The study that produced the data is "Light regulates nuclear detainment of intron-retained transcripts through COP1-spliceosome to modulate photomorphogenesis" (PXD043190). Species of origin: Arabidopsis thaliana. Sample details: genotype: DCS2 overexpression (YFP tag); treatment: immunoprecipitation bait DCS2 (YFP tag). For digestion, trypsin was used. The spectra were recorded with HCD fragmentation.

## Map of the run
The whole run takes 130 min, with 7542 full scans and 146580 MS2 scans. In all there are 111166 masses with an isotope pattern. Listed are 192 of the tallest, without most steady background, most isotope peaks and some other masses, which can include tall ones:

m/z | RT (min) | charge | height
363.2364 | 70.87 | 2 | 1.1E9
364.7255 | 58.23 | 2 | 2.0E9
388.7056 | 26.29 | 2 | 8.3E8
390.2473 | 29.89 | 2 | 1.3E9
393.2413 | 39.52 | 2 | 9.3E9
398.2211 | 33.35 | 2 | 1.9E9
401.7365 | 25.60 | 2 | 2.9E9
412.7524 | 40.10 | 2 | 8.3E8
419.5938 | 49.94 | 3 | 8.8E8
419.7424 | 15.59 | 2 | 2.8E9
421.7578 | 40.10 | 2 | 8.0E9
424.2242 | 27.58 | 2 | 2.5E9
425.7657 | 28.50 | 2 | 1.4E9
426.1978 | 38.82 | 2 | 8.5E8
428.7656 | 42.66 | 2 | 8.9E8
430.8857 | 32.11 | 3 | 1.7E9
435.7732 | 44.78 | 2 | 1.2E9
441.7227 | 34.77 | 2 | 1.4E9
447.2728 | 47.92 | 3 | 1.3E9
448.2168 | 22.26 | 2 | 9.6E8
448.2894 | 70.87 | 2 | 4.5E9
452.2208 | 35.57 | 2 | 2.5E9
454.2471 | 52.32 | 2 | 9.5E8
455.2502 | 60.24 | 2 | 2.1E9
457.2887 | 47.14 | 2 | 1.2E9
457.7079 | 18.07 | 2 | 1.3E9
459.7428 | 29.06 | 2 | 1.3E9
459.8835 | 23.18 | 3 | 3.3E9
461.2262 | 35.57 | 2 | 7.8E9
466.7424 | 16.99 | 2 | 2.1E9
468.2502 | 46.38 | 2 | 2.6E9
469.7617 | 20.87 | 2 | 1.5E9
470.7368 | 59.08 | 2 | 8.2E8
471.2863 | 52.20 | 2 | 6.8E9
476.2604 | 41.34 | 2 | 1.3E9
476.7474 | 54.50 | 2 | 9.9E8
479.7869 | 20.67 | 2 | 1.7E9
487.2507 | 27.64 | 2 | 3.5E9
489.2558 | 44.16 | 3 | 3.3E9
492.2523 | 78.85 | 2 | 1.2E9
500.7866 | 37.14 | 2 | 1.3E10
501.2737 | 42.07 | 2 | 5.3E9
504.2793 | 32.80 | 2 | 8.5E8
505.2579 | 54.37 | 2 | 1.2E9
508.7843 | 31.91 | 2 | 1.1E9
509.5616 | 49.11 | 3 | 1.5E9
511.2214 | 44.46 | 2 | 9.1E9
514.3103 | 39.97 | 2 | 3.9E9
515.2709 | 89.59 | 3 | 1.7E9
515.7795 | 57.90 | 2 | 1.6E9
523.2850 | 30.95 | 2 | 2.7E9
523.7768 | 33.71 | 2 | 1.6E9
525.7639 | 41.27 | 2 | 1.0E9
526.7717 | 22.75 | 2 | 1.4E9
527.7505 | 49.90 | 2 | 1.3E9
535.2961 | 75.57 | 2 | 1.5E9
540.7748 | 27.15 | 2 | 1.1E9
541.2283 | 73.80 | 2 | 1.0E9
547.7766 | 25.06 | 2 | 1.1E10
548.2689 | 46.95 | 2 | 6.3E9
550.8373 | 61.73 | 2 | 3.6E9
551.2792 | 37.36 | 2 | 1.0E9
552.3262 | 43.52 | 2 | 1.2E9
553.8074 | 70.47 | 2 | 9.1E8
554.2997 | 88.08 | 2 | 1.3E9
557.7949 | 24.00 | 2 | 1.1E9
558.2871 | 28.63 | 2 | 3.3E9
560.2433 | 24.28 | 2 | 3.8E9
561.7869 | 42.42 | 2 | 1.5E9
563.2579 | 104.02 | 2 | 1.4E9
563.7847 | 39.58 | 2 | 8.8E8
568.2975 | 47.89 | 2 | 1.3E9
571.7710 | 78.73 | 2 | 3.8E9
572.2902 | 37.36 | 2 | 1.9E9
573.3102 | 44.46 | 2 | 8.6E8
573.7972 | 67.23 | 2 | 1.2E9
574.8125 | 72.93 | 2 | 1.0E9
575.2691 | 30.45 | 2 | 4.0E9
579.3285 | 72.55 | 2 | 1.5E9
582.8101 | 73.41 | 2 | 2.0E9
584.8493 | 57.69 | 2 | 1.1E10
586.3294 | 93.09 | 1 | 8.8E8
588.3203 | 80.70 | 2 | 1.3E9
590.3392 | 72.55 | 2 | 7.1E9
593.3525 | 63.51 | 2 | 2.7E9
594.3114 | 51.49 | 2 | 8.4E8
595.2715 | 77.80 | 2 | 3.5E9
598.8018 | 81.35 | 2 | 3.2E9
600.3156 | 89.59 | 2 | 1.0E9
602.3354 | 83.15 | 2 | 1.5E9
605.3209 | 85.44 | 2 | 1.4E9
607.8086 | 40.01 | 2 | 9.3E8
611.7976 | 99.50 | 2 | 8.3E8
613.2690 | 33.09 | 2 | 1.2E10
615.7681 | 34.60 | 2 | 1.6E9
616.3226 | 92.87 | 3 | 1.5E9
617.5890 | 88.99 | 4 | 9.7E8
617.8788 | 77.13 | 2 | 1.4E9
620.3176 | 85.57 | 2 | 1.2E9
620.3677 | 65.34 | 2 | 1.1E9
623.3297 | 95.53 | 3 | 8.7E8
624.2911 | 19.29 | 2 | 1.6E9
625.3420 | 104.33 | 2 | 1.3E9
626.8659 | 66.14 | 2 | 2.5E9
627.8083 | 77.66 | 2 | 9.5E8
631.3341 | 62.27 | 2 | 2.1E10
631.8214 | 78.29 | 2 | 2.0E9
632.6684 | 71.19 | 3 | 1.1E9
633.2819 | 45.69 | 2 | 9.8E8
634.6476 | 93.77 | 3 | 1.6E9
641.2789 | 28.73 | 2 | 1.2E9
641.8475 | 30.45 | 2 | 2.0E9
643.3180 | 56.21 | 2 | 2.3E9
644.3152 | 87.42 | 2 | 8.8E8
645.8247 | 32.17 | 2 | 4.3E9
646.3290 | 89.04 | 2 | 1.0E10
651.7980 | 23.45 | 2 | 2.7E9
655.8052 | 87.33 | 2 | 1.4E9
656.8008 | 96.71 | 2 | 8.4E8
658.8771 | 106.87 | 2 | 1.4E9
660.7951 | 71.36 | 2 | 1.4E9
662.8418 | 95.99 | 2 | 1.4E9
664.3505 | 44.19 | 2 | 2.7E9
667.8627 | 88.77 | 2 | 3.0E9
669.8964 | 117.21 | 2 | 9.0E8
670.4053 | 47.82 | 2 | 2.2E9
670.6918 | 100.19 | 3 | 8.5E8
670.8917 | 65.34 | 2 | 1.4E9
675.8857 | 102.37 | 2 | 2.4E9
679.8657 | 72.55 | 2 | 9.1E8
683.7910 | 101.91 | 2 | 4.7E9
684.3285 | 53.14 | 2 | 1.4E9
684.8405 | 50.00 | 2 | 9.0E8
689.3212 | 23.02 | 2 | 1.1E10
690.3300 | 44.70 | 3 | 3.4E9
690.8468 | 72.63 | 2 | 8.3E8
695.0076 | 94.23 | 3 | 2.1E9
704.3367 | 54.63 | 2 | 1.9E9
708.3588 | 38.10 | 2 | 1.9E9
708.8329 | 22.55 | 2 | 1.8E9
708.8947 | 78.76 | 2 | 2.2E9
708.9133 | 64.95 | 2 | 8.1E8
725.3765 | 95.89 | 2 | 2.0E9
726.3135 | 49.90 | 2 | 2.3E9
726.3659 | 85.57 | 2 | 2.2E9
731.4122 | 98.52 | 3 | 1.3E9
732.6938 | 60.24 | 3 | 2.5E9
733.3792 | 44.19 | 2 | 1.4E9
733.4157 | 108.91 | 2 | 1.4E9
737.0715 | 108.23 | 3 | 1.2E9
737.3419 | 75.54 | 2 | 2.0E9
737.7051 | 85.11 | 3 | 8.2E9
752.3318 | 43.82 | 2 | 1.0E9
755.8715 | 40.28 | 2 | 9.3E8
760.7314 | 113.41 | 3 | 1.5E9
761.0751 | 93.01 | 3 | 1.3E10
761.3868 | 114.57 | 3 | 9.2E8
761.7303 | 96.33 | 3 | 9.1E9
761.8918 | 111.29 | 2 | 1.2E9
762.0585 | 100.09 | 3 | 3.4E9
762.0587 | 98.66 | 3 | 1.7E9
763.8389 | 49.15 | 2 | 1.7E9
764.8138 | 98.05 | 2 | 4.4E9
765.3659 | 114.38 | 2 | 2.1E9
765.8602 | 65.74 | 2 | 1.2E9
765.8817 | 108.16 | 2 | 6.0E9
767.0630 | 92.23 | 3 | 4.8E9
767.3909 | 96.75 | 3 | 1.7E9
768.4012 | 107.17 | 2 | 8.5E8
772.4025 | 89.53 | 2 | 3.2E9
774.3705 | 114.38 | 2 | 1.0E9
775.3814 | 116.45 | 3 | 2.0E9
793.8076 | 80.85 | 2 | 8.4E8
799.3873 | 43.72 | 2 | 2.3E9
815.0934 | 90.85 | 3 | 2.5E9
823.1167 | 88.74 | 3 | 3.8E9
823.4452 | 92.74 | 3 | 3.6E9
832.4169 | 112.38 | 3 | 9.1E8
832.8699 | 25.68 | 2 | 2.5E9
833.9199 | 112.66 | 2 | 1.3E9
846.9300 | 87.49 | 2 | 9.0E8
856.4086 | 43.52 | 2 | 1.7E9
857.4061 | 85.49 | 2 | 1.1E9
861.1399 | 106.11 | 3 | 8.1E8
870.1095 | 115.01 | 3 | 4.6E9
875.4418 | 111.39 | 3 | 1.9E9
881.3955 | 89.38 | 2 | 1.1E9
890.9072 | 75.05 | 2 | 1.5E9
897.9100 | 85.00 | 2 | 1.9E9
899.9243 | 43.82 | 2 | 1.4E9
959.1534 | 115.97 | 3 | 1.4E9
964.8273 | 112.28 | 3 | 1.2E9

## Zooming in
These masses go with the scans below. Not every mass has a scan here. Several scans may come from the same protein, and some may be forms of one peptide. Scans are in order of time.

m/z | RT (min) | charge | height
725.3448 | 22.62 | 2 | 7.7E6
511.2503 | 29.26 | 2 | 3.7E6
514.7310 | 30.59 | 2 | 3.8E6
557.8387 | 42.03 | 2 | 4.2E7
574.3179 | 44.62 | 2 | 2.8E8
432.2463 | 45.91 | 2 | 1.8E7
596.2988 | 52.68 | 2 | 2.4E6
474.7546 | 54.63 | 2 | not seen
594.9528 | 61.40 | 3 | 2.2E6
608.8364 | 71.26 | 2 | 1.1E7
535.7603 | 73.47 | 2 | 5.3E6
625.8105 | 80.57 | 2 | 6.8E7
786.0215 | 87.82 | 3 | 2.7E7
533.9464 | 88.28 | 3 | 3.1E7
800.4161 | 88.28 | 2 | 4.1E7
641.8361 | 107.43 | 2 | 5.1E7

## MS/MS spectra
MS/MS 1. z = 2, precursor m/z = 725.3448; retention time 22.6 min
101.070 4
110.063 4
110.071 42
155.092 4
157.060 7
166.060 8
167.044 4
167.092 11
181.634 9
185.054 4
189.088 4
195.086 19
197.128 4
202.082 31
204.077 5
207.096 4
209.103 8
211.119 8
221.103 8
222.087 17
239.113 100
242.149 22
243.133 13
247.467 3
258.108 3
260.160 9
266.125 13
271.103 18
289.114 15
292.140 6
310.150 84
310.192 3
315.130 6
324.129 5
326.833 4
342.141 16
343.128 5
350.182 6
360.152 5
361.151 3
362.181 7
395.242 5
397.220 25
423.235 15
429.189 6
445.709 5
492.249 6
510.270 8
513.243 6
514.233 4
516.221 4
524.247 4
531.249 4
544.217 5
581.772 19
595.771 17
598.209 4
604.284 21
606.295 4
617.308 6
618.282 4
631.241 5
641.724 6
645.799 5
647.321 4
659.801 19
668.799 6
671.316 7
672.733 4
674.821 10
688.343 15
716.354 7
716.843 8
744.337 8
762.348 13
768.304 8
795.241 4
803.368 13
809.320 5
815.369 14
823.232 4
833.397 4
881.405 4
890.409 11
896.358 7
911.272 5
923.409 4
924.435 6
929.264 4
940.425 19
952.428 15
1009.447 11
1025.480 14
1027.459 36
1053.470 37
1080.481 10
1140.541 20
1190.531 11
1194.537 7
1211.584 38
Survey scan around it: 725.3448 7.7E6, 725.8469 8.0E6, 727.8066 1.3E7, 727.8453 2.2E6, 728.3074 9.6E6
Peptide call: THAISHDAGYHQL (0.99)
From: Lipoxygenase 2, chloroplastic (LOX2, P38418)
Fragment matches: imm(Q) = 101.070 | imm(H) = 110.071 | int. HA = 209.103 | a2 = 211.119 | b2-18 = 221.103 | b2 = 239.113 | y2-18 = 242.149 | y2-17 = 243.133 | y2 = 260.160 | int. HQ = 266.125 | b3-18 = 292.140 | b3 = 310.150 | int. HDA = 324.129 | a4 = 395.242 | y3 = 397.220 | b4 = 423.235 | int. YHQ = 429.189 | b9^2 = 445.709 | b5-18 = 492.249 | b5 = 510.270 | y9^2 = 514.233 | b11^2 = 595.771 | y11^2 = 606.295 | y5 = 617.308 | b6 = 647.321 | b12^2 = 659.801 | y6-17 = 671.316 | y12^2 = 674.821 | y6 = 688.343 | precursor-18^2 = 716.354 | precursor-17^2 = 716.843 | b7-18 = 744.337 | b7 = 762.348 | y7 = 803.368 | b8-18 = 815.369 | b8 = 833.397 | b9 = 890.409 | y8-17 = 923.409 | y8 = 940.425 | y9-18 = 1009.447 | a10 = 1025.480 | y9 = 1027.459 | b10 = 1053.470 | y10 = 1140.541 | b11 = 1190.531 | y11-17 = 1194.537 | y11 = 1211.584

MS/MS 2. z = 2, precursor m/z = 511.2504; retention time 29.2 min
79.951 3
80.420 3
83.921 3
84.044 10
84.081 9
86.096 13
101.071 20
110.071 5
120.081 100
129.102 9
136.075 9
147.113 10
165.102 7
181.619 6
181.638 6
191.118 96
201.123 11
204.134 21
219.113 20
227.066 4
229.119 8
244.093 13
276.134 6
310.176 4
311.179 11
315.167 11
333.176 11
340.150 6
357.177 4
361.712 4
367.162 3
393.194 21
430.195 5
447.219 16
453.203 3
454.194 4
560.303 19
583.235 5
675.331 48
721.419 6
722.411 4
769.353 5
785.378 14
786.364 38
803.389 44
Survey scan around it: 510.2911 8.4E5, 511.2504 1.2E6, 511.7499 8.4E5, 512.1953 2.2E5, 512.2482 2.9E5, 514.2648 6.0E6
Peptide call: AFQDLNEGK (0.99)
From: GroES-like zinc-binding alcohol dehydrogenase family protein (HER2, F4KAS6)
Fragment matches: imm(E-18) = 84.044 | imm(K-17) = 84.081 | imm(L/I) = 86.096 | imm(Q) = 101.071 | imm(F) = 120.081 | y1-18 = 129.102 | y1 = 147.113 | a2 = 191.118 | int. DL-28 = 201.123 | y2 = 204.134 | b2 = 219.113 | int. DL = 229.119 | int. QD = 244.093 | int. FQ = 276.134 | y3-18 = 315.167 | y3 = 333.176 | int. QDL = 357.177 | y7-18^2 = 393.194 | y4-17 = 430.195 | y4 = 447.219 | y5 = 560.303 | y6 = 675.331 | y7-18 = 785.378 | y7-17 = 786.364 | y7 = 803.389

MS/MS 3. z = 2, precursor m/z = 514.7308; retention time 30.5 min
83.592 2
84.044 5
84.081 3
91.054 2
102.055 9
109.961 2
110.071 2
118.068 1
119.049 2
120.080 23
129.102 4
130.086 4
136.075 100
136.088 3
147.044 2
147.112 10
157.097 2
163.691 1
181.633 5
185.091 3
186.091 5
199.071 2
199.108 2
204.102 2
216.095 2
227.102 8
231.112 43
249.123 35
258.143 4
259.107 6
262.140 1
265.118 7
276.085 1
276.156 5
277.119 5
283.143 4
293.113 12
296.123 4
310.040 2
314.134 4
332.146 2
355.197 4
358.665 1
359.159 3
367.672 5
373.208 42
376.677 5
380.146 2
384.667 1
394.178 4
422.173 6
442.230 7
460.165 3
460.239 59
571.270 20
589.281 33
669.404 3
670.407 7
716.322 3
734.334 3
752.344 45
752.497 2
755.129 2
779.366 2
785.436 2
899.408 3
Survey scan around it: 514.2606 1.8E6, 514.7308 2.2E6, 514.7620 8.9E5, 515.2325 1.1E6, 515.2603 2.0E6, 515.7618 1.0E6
Peptide call: EFYESPEK (0.99)
From: Lipoxygenase 2, chloroplastic (LOX2, P38418)
Fragment matches: imm(E-18) = 84.044 | imm(K-17) = 84.081 | a1 = 102.055 | imm(F) = 120.080 | y1-18 = 129.102 | y1-17 = 130.086 | imm(Y) = 136.075 | y1 = 147.112 | int. SP-28 = 157.097 | int. SP = 185.091 | int. PE-28 = 199.108 | int. PE = 227.102 | a2 = 249.123 | y2-18 = 258.143 | b2-18 = 259.107 | int. YE-28 = 265.118 | y2 = 276.156 | b2 = 277.119 | int. YE = 293.113 | int. ESP-18 = 296.123 | int. ESP = 314.134 | y3-18 = 355.197 | y6-18^2 = 367.672 | y3 = 373.208 | y6^2 = 376.677 | int. YES = 380.146 | b3-18 = 422.173 | y4-18 = 442.230 | y4 = 460.239 | y5-18 = 571.270 | y5 = 589.281 | y6-18 = 734.334 | y6 = 752.344 | y7 = 899.408

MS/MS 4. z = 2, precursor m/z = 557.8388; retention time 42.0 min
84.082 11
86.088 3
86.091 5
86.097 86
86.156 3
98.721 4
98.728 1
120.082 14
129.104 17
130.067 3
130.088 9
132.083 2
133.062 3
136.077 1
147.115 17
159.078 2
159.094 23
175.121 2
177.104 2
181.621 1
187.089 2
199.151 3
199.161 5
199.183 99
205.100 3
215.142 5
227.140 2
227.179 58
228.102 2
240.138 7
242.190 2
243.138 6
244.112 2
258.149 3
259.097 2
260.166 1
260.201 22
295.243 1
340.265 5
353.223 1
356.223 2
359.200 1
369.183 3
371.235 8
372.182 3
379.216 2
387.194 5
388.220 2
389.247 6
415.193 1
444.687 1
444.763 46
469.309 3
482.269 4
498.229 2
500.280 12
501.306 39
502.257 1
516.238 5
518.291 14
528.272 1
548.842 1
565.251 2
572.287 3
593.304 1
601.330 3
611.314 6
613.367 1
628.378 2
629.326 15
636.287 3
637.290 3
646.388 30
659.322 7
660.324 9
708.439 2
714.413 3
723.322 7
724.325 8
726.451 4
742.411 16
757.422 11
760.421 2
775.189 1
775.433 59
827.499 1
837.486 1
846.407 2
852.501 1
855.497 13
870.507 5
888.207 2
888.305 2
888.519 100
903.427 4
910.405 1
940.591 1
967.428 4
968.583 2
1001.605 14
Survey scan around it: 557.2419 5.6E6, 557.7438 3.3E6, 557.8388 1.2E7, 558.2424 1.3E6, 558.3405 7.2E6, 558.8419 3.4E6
Peptide call: LLIEKEELK (0.99)
From: Beta carbonic anhydrase 1, chloroplastic (BCA1, P27140)
Fragment matches: imm(K-17) = 84.082 | imm(L/I) = 86.097 | y1-18 = 129.104 | y1-17 = 130.088 | y1 = 147.115 | a2 = 199.183 | int. IE-28 = 215.142 | b2 = 227.179 | int. EK-18 = 240.138 | y2-18 = 242.190 | int. IE = 243.138 | int. EK = 258.149 | int. EE = 259.097 | y2 = 260.201 | b3 = 340.265 | int. LIE = 356.223 | int. EKE-18 = 369.183 | y3-18 = 371.235 | int. EEL = 372.182 | y6-18^2 = 379.216 | int. EKE = 387.194 | y6^2 = 388.220 | y3 = 389.247 | y7^2 = 444.763 | b4 = 469.309 | y4-18 = 500.280 | y8^2 = 501.306 | int. EKEE = 516.238 | y4 = 518.291 | precursor-18^2 = 548.842 | y5-18 = 628.378 | y5 = 646.388 | b6-18 = 708.439 | b6 = 726.451 | y6-18 = 757.422 | y6 = 775.433 | a7 = 827.499 | b7-18 = 837.486 | b7 = 855.497 | y7-18 = 870.507 | y7 = 888.519 | a8 = 940.591 | b8 = 968.583 | y8 = 1001.605

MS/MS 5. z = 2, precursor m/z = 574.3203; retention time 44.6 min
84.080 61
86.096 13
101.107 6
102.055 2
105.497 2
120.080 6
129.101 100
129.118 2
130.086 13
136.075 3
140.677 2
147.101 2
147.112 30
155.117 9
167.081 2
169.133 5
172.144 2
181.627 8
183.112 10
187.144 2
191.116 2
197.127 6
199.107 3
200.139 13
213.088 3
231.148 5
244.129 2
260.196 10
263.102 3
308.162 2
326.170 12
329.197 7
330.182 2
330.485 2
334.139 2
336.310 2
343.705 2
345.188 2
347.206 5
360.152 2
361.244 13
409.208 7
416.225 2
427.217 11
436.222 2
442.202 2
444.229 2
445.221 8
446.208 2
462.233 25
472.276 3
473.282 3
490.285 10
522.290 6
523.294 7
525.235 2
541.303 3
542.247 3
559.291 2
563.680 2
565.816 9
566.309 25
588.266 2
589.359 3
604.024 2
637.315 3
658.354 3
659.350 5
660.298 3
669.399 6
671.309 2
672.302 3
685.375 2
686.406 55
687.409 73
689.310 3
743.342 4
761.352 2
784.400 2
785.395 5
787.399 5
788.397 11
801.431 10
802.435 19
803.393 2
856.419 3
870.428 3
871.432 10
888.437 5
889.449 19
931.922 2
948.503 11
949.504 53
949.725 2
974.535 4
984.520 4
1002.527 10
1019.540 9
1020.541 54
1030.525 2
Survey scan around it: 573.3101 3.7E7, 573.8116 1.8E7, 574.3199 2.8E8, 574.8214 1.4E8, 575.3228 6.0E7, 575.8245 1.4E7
Peptide call: KAFDPVETIK (0.99)
From: Beta carbonic anhydrase 1, chloroplastic (BCA1, P27140)
Fragment matches: imm(K-17) = 84.080 | imm(L/I) = 86.096 | a1 = 101.107 | imm(E) = 102.055 | imm(F) = 120.080 | y1-18 = 129.101 | y1-17 = 130.086 | y1 = 147.112 | a2 = 172.144 | b2-17 = 183.112 | b2 = 200.139 | y2 = 260.196 | int. PVE-18 = 308.162 | int. PVE = 326.170 | b3-18 = 329.197 | b3-17 = 330.182 | int. AFD = 334.139 | y6^2 = 343.705 | b3 = 347.206 | int. FDP = 360.152 | y3 = 361.244 | int. PVET = 427.217 | b4 = 462.233 | y4-18 = 472.276 | y4 = 490.285 | b5 = 559.291 | y5 = 589.359 | b6 = 658.354 | y6 = 686.406 | y7-17 = 784.400 | b7 = 787.399 | y7 = 801.431 | b8-18 = 870.428 | b8 = 888.437 | y8 = 948.503 | y9 = 1019.540

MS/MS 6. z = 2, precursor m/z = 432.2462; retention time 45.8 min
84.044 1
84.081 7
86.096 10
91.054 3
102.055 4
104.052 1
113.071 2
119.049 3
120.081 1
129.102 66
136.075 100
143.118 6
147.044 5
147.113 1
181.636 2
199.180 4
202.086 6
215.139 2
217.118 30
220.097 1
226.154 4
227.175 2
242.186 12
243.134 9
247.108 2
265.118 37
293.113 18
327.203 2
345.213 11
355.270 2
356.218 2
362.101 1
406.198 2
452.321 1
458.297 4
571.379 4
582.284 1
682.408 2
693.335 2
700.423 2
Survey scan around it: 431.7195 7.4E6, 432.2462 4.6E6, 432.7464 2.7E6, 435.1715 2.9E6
Peptide call: YELLKPT (0.99)
From: Lipoxygenase 2, chloroplastic (LOX2, P38418)
Fragment matches: imm(E-18) = 84.044 | imm(K-17) = 84.081 | imm(L/I) = 86.096 | y1-18 = 102.055 | imm(Y) = 136.075 | int. LL-28 = 199.180 | int. EL-28 = 215.139 | y2 = 217.118 | int. KP = 226.154 | int. LL = 227.175 | int. LK = 242.186 | int. EL = 243.134 | a2 = 265.118 | b2 = 293.113 | y3-18 = 327.203 | y3 = 345.213 | int. LLK = 355.270 | int. ELL = 356.218 | b3 = 406.198 | int. LLKP = 452.321 | y4 = 458.297 | y5 = 571.379 | y6-18 = 682.408 | y6 = 700.423

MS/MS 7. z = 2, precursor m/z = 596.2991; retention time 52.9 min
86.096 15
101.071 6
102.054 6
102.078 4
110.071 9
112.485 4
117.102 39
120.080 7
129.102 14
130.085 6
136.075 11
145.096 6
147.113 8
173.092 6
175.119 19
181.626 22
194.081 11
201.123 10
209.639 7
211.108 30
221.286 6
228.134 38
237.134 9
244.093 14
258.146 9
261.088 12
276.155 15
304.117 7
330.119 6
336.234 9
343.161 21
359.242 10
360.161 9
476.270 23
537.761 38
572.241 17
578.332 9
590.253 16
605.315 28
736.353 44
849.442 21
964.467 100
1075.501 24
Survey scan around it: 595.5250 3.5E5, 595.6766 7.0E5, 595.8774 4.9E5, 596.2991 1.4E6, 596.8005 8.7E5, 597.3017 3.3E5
Peptide call: VQDIMETVEK (0.99)
From: Diaminopimelate decarboxylase 2, chloroplastic (LYSA2, Q94A94)
Fragment matches: imm(L/I) = 86.096 | imm(Q) = 101.071 | imm(E) = 102.054 | y1-18 = 129.102 | y1-17 = 130.085 | y1 = 147.113 | int. TV = 201.123 | b2-17 = 211.108 | b2 = 228.134 | int. QD = 244.093 | y2-18 = 258.146 | int. ME = 261.088 | y2 = 276.155 | b3 = 343.161 | int. DIM = 360.161 | y4 = 476.270 | y9-18^2 = 537.761 | y5 = 605.315 | y6 = 736.353 | y7 = 849.442 | y8 = 964.467 | y9-17 = 1075.501

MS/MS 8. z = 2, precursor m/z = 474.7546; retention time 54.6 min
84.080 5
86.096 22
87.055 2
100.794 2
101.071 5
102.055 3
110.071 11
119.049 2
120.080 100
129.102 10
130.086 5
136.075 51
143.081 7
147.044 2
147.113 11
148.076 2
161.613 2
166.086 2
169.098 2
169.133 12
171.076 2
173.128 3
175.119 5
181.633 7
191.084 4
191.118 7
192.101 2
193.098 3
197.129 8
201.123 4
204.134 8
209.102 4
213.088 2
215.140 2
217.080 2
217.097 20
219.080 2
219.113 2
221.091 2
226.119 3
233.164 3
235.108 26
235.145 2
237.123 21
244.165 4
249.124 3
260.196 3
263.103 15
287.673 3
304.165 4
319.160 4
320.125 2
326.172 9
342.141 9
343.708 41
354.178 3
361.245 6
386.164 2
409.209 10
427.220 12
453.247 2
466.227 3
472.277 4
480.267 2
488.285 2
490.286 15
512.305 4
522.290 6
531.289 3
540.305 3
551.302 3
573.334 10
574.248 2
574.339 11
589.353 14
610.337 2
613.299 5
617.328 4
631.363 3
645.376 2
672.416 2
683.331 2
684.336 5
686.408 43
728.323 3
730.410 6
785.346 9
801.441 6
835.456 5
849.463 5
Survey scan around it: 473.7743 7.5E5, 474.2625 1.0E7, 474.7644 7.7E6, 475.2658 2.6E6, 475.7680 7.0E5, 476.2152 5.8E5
Against scan 5, the neutral mass is about 199.13 Da lighter. Shared peaks include that scan's y1, y2, y3, y4, y5, y6, y6^2 and y7. Shifted by that mass: that scan's b4 to 263.103 (b2 here).
Peptide call: FDPVETIK (0.99)
From: Beta carbonic anhydrase 1, chloroplastic (BCA1, P27140)
Fragment matches: imm(K-17) = 84.080 | imm(L/I) = 86.096 | imm(E) = 102.055 | imm(F) = 120.080 | y1-18 = 129.102 | y1-17 = 130.086 | y1 = 147.113 | int. PV-28 = 169.133 | int. PV = 197.129 | int. DP = 213.088 | int. TI = 215.140 | a2 = 235.108 | y2 = 260.196 | b2 = 263.103 | int. PVE = 326.172 | b3-18 = 342.141 | y6^2 = 343.708 | y3 = 361.245 | int. PVET = 427.220 | y4-18 = 472.277 | y4 = 490.286 | int. PVETI = 540.305 | y5 = 589.353 | y6 = 686.408 | y7 = 801.441

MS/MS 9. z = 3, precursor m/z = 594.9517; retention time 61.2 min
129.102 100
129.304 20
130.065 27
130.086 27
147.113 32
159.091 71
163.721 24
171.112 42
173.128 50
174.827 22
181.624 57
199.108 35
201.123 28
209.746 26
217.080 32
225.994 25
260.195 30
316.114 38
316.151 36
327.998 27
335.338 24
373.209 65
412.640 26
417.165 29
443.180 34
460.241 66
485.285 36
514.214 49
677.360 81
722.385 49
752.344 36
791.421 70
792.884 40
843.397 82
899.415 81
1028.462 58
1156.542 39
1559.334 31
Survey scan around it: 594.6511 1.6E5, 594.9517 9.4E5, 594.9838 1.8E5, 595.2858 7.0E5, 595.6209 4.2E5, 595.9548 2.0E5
Relative to scan 3, the neutral mass is about 754.39 Da heavier. Shared peaks include scan 3's y1, y3, y4, y6 and y7.
Peptide call: PTDEALKEFYESPEK (0.99)
From: Lipoxygenase 2, chloroplastic (LOX2, P38418)
Fragment matches: y1-18 = 129.102 | y1-17 = 130.086 | y1 = 147.113 | a2 = 171.112 | b2 = 199.108 | int. TD = 217.080 | int. DEA = 316.114 | y3 = 373.209 | b4 = 443.180 | y4 = 460.241 | b5 = 514.214 | y6 = 752.344 | y13^2 = 792.884 | y14^2 = 843.397 | y7 = 899.415 | y8 = 1028.462 | y9 = 1156.542

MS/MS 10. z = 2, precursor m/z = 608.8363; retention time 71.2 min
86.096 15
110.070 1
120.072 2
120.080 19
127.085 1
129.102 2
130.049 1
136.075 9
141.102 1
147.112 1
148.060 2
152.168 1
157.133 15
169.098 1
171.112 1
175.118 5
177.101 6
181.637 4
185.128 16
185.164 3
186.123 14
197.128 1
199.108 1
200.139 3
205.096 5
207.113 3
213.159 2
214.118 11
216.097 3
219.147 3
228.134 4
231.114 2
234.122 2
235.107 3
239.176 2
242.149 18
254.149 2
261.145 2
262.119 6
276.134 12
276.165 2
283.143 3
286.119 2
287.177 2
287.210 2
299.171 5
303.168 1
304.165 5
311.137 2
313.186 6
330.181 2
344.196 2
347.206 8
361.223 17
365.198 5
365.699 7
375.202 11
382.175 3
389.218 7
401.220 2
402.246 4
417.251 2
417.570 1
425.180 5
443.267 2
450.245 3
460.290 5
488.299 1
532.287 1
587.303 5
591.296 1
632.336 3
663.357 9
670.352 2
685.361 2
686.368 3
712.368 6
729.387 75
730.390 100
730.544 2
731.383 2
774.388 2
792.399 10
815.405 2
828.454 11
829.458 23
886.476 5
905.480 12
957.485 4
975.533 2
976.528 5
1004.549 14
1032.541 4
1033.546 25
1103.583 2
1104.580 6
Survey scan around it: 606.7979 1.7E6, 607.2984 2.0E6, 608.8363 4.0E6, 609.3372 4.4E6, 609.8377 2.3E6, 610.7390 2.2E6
Peptide call: LAGFVPTENLR (0.99)
From: ABC transporter E family member 2 (ABCE2, Q8LPJ4)
Fragment matches: imm(L/I) = 86.096 | imm(F) = 120.080 | a2 = 157.133 | y1 = 175.118 | b2 = 185.128 | b3 = 242.149 | int. AGF = 276.134 | int. GFV = 304.165 | int. FVP = 344.196 | a4 = 361.223 | y6^2 = 365.198 | int. AGFV = 375.202 | b4 = 389.218 | int. GFVP = 401.220 | y3 = 402.246 | y5 = 632.336 | y6-17 = 712.368 | y6 = 729.387 | y7 = 828.454 | y8 = 975.533 | y9 = 1032.541 | y10 = 1103.583

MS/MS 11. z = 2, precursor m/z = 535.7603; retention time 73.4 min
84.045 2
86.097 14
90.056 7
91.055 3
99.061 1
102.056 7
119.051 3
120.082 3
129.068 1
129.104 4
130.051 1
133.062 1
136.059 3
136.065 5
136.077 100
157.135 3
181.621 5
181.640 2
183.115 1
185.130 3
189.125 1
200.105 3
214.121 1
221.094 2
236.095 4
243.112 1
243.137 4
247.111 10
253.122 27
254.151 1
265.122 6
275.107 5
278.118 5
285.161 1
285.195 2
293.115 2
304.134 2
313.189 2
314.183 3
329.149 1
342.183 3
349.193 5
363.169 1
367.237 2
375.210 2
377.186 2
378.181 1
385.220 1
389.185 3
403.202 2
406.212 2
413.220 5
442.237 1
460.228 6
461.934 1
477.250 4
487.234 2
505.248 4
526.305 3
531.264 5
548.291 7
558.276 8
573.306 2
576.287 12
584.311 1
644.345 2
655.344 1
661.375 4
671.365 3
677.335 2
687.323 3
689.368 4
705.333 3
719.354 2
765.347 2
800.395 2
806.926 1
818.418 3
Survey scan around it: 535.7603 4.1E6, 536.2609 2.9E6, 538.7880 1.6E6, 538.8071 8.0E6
Peptide call: YGGVGAAIEYA (0.99)
From: Beta carbonic anhydrase 1, chloroplastic (BCA1, P27140)
Fragment matches: imm(E-18) = 84.045 | imm(L/I) = 86.097 | y1 = 90.056 | imm(E) = 102.056 | int. GA = 129.068 | imm(Y) = 136.077 | int. AI-28 = 157.135 | int. AI = 185.130 | int. GAA = 200.105 | int. GGV = 214.121 | b2 = 221.094 | int. IE = 243.137 | y2 = 253.122 | int. EY-28 = 265.122 | int. EY-18 = 275.107 | b3 = 278.118 | int. GVGA = 285.161 | int. EY = 293.115 | int. GAAI = 313.189 | a4 = 349.193 | b4 = 377.186 | y4-18 = 477.250 | b6-18 = 487.234 | b6 = 505.248 | a7 = 548.291 | b7-18 = 558.276 | b7 = 576.287 | a8 = 661.375 | b8-18 = 671.365 | b8 = 689.368 | b9-18 = 800.395 | b9 = 818.418

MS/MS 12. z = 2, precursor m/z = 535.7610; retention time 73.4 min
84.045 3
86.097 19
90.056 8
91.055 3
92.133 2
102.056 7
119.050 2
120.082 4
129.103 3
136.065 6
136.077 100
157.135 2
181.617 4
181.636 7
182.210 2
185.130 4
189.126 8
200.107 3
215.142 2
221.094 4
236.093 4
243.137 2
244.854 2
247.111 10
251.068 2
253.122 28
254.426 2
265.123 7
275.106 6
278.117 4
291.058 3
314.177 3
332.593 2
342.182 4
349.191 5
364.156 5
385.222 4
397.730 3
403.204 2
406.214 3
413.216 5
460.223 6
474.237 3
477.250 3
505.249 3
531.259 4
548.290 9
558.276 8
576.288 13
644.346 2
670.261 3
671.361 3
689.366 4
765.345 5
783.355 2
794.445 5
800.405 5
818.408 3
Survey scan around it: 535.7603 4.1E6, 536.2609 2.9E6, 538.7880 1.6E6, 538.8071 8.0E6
The same precursor as scan 11 and at about the same time. Recurring here: that scan's b2, b3, b6, b7, b8, b9, y1 and y2.
Peptide call: YGGVGAAIEYA (0.99)
From: Beta carbonic anhydrase 1, chloroplastic (BCA1, P27140)
Fragment matches: imm(E-18) = 84.045 | imm(L/I) = 86.097 | y1 = 90.056 | imm(E) = 102.056 | imm(Y) = 136.077 | int. AI-28 = 157.135 | int. AI = 185.130 | int. GAA = 200.107 | int. IE-28 = 215.142 | b2 = 221.094 | int. IE = 243.137 | y2 = 253.122 | b3 = 278.117 | int. AIE = 314.177 | y3-18 = 364.156 | a6 = 477.250 | b6 = 505.249 | a7 = 548.290 | b7-18 = 558.276 | b7 = 576.288 | b8-18 = 671.361 | b8 = 689.366 | b9-18 = 800.405 | b9 = 818.408

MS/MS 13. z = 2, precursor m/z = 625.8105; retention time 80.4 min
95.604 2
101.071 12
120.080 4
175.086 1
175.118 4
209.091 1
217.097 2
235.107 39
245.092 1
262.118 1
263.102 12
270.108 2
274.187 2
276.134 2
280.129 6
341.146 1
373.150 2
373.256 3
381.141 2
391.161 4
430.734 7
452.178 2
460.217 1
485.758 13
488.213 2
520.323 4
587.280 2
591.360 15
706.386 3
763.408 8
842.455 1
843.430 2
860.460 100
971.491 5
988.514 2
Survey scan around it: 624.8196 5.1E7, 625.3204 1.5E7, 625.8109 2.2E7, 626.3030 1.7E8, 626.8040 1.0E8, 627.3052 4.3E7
Peptide call: DFQPGDAFVVR (0.99)
From: Beta carbonic anhydrase 1, chloroplastic (BCA1, P27140)
Fragment matches: imm(Q) = 101.071 | imm(F) = 120.080 | y1 = 175.118 | a2 = 235.107 | b2-18 = 245.092 | b2 = 263.102 | int. PGD = 270.108 | y2 = 274.187 | int. FQ = 276.134 | int. PGDA = 341.146 | b3-18 = 373.150 | y3 = 373.256 | b3 = 391.161 | y8^2 = 430.734 | a4 = 460.217 | y9-18^2 = 485.758 | b4 = 488.213 | y4 = 520.323 | int. PGDAFV = 587.280 | y5 = 591.360 | y6 = 706.386 | y7 = 763.408 | y8-18 = 842.455 | y8-17 = 843.430 | y8 = 860.460 | y9-17 = 971.491 | y9 = 988.514

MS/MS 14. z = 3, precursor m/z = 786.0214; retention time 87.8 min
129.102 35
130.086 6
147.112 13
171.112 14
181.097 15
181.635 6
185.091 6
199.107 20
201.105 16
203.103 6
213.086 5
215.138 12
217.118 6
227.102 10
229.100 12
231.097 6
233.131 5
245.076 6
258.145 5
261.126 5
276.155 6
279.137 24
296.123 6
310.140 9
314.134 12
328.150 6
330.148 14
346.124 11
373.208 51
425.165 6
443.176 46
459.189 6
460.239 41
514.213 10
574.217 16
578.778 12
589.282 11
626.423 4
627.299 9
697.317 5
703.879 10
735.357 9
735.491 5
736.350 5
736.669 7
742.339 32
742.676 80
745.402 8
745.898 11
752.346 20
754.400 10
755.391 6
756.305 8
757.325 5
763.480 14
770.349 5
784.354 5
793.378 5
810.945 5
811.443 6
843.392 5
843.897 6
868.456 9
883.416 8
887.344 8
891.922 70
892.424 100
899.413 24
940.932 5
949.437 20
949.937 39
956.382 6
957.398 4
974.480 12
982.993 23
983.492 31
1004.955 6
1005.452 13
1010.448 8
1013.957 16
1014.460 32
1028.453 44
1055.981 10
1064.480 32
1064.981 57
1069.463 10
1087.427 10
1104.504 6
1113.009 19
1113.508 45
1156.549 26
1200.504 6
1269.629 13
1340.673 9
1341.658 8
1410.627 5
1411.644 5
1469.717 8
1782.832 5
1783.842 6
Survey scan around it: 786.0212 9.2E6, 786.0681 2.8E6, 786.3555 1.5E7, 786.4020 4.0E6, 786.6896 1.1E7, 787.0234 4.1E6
Compared with scan 9, this peptide measures about 573.21 Da heavier. The peaks in common include scan 9's y1, y3, y4, y6, y7, y8, y9 and y14^2. Shifted by that mass: that scan's b5 to 1087.427 (b10 here).
Peptide call: MPTEDPTDEALKEFYESPEK (0.99)
From: Lipoxygenase 2, chloroplastic (LOX2, P38418)
Fragment matches: y1-18 = 129.102 | y1-17 = 130.086 | y1 = 147.112 | a2 = 201.105 | b2 = 229.100 | y2-18 = 258.145 | y2 = 276.155 | int. DPT-18 = 296.123 | int. PTE-18 = 310.140 | int. DPT = 314.134 | int. PTE = 328.150 | b3 = 330.148 | int. TED = 346.124 | y3 = 373.208 | int. PTED = 443.176 | b4 = 459.189 | y4 = 460.239 | int. PTDEA = 514.213 | b5 = 574.217 | y9^2 = 578.778 | y5 = 589.282 | int. PTDEAL = 627.299 | y12^2 = 735.357 | y19^3 = 742.339 | y19^3 iso1 = 742.676 | y6 = 752.346 | y13-17^2 = 784.354 | y14^2 = 843.392 | y14^2 iso1 = 843.897 | y15-17^2 = 883.416 | b8 = 887.344 | y15^2 = 891.922 | y15^2 iso1 = 892.424 | y7 = 899.413 | y16-17^2 = 940.932 | y16^2 = 949.437 | y16^2 iso1 = 949.937 | y17-18^2 = 1004.955 | y17-17^2 = 1005.452 | y8-18 = 1010.448 | y17^2 = 1013.957 | y17^2 iso1 = 1014.460 | y8 = 1028.453 | y18^2 = 1064.480 | y18^2 iso1 = 1064.981 | b10 = 1087.427 | y19-17^2 = 1104.504 | y19^2 = 1113.009 | y19^2 iso1 = 1113.508 | y9 = 1156.549 | b11 = 1200.504 | y10 = 1269.629 | y11 = 1340.673 | y12 = 1469.717 | y15 = 1782.832 | y15 iso1 = 1783.842

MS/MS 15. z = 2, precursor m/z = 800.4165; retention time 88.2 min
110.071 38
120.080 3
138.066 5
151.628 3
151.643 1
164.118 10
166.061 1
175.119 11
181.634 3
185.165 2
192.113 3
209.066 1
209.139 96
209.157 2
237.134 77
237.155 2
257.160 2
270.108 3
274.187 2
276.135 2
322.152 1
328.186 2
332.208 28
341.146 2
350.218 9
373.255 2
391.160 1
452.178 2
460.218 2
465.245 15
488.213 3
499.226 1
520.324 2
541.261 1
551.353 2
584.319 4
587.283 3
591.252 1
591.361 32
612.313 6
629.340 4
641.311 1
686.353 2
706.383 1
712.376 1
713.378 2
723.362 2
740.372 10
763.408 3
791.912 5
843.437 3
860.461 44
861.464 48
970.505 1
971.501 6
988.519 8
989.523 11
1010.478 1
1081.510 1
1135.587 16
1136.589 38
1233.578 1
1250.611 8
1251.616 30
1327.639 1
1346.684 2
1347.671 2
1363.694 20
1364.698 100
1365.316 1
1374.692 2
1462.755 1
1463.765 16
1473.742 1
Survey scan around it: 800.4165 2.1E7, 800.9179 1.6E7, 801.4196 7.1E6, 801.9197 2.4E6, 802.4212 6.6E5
Relative to scan 13, the neutral mass is about 349.21 Da heavier. Shared peaks include scan 13's y2, y3, y4, y5, y6, y7, y8 and y9. Moved by the same mass: that scan's b2 to 612.313 (b5 here), b3 to 740.372 (b6 here).
Peptide call: HVLDFQPGDAFVVR (0.99)
From: Beta carbonic anhydrase 1, chloroplastic (BCA1, P27140)
Fragment matches: imm(H) = 110.071 | imm(F) = 120.080 | y1 = 175.119 | a2 = 209.139 | b2 = 237.134 | y2-17 = 257.160 | int. PGD = 270.108 | y2 = 274.187 | int. FQ = 276.135 | int. VLD = 328.186 | b3-18 = 332.208 | int. PGDA = 341.146 | b3 = 350.218 | y3 = 373.255 | int. DFQ = 391.160 | b4 = 465.245 | int. DFQP = 488.213 | y4 = 520.324 | a5 = 584.319 | int. PGDAFV = 587.283 | y5 = 591.361 | b5 = 612.313 | y6 = 706.383 | a6 = 712.376 | b6 = 740.372 | y7 = 763.408 | y8-17 = 843.437 | y8 = 860.461 | y8 iso1 = 861.464 | y9-18 = 970.505 | y9-17 = 971.501 | y9 = 988.519 | y10 = 1135.587 | y11-17 = 1233.578 | y11 = 1250.611 | y12 = 1363.694 | y13 = 1462.755

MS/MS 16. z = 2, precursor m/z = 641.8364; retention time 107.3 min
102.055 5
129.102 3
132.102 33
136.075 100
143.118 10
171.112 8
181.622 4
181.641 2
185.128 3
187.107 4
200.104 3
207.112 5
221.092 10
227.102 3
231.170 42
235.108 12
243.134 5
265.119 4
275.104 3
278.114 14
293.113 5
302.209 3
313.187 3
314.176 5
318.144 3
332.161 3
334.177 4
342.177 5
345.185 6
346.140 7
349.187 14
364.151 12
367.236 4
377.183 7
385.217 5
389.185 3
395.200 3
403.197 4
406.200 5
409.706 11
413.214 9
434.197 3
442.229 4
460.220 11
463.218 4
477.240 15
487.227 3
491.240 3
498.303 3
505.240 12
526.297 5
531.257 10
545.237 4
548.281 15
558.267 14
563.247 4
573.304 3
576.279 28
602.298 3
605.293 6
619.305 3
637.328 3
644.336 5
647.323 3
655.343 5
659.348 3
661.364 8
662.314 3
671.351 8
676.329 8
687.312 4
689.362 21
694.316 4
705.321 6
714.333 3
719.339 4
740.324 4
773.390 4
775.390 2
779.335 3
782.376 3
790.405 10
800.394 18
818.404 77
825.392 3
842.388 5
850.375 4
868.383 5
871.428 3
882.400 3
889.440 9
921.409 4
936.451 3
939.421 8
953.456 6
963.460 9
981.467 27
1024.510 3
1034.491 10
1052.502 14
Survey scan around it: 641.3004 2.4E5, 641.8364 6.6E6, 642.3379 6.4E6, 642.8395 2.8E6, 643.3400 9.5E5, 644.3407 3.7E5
Compared with scan 12, this peptide measures about 212.15 Da heavier. Recurring here: scan 12's b2, b3, b6, b7, b8 and b9. Moved by the same mass: scan 12's y1 to 302.209 (y3 here).
Peptide call: YGGVGAAIEYAVL (0.99)
From: Beta carbonic anhydrase 1, chloroplastic (BCA1, P27140)
Fragment matches: imm(E) = 102.055 | y1 = 132.102 | imm(Y) = 136.075 | int. AV-28 = 143.118 | int. AV = 171.112 | int. AI = 185.128 | int. GAA = 200.104 | int. YA-28 = 207.112 | b2 = 221.092 | y2 = 231.170 | int. YA = 235.108 | int. IE = 243.134 | int. EY-28 = 265.119 | int. EY-18 = 275.104 | b3 = 278.114 | int. EY = 293.113 | y3 = 302.209 | int. GAAI = 313.187 | int. YAV = 334.177 | int. EYA-18 = 346.140 | a4 = 349.187 | int. EYA = 364.151 | b4 = 377.183 | int. IEY = 406.200 | int. EYAV = 463.218 | b6-18 = 487.227 | b6 = 505.240 | a7 = 548.281 | b7-18 = 558.267 | b7 = 576.279 | a8 = 661.364 | b8-18 = 671.351 | b8 = 689.362 | a9 = 790.405 | b9-18 = 800.394 | b9 = 818.404 | b10-18 = 963.460 | b10 = 981.467 | a11 = 1024.510 | b11-18 = 1034.491 | b11 = 1052.502

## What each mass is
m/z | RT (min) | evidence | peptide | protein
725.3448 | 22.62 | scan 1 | THAISHDAGYHQL | LOX2
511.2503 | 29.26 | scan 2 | AFQDLNEGK | HER2
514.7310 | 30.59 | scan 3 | EFYESPEK | LOX2
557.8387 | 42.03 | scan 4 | LLIEKEELK | BCA1
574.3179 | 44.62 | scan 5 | KAFDPVETIK | BCA1
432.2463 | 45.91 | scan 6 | YELLKPT | LOX2
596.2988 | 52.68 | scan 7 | VQDIMETVEK | LYSA2
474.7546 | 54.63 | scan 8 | FDPVETIK | BCA1
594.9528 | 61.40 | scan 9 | PTDEALKEFYESPEK | LOX2
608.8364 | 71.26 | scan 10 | LAGFVPTENLR | ABCE2
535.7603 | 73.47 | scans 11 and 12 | YGGVGAAIEYA | BCA1
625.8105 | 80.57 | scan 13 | DFQPGDAFVVR | BCA1
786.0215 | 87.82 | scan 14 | MPTEDPTDEALKEFYESPEK | LOX2
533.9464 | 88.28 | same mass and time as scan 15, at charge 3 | HVLDFQPGDAFVVR | BCA1
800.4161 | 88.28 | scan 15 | HVLDFQPGDAFVVR | BCA1
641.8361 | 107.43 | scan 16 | YGGVGAAIEYAVL | BCA1

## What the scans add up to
- Scans 1, 3, 6, 9 and 14: 5 peptides of Lipoxygenase 2, chloroplastic (LOX2, P38418). These scans cover residues 539-551, 771-790 and 874-880 of its 896 residues.
- Scans 4, 5, 8, 11, 12, 13, 15 and 16: 7 peptides of Beta carbonic anhydrase 1, chloroplastic (BCA1, P27140). These scans cover residues 93-101, 124-133, 176-189 and 203-215 of its 347 residues.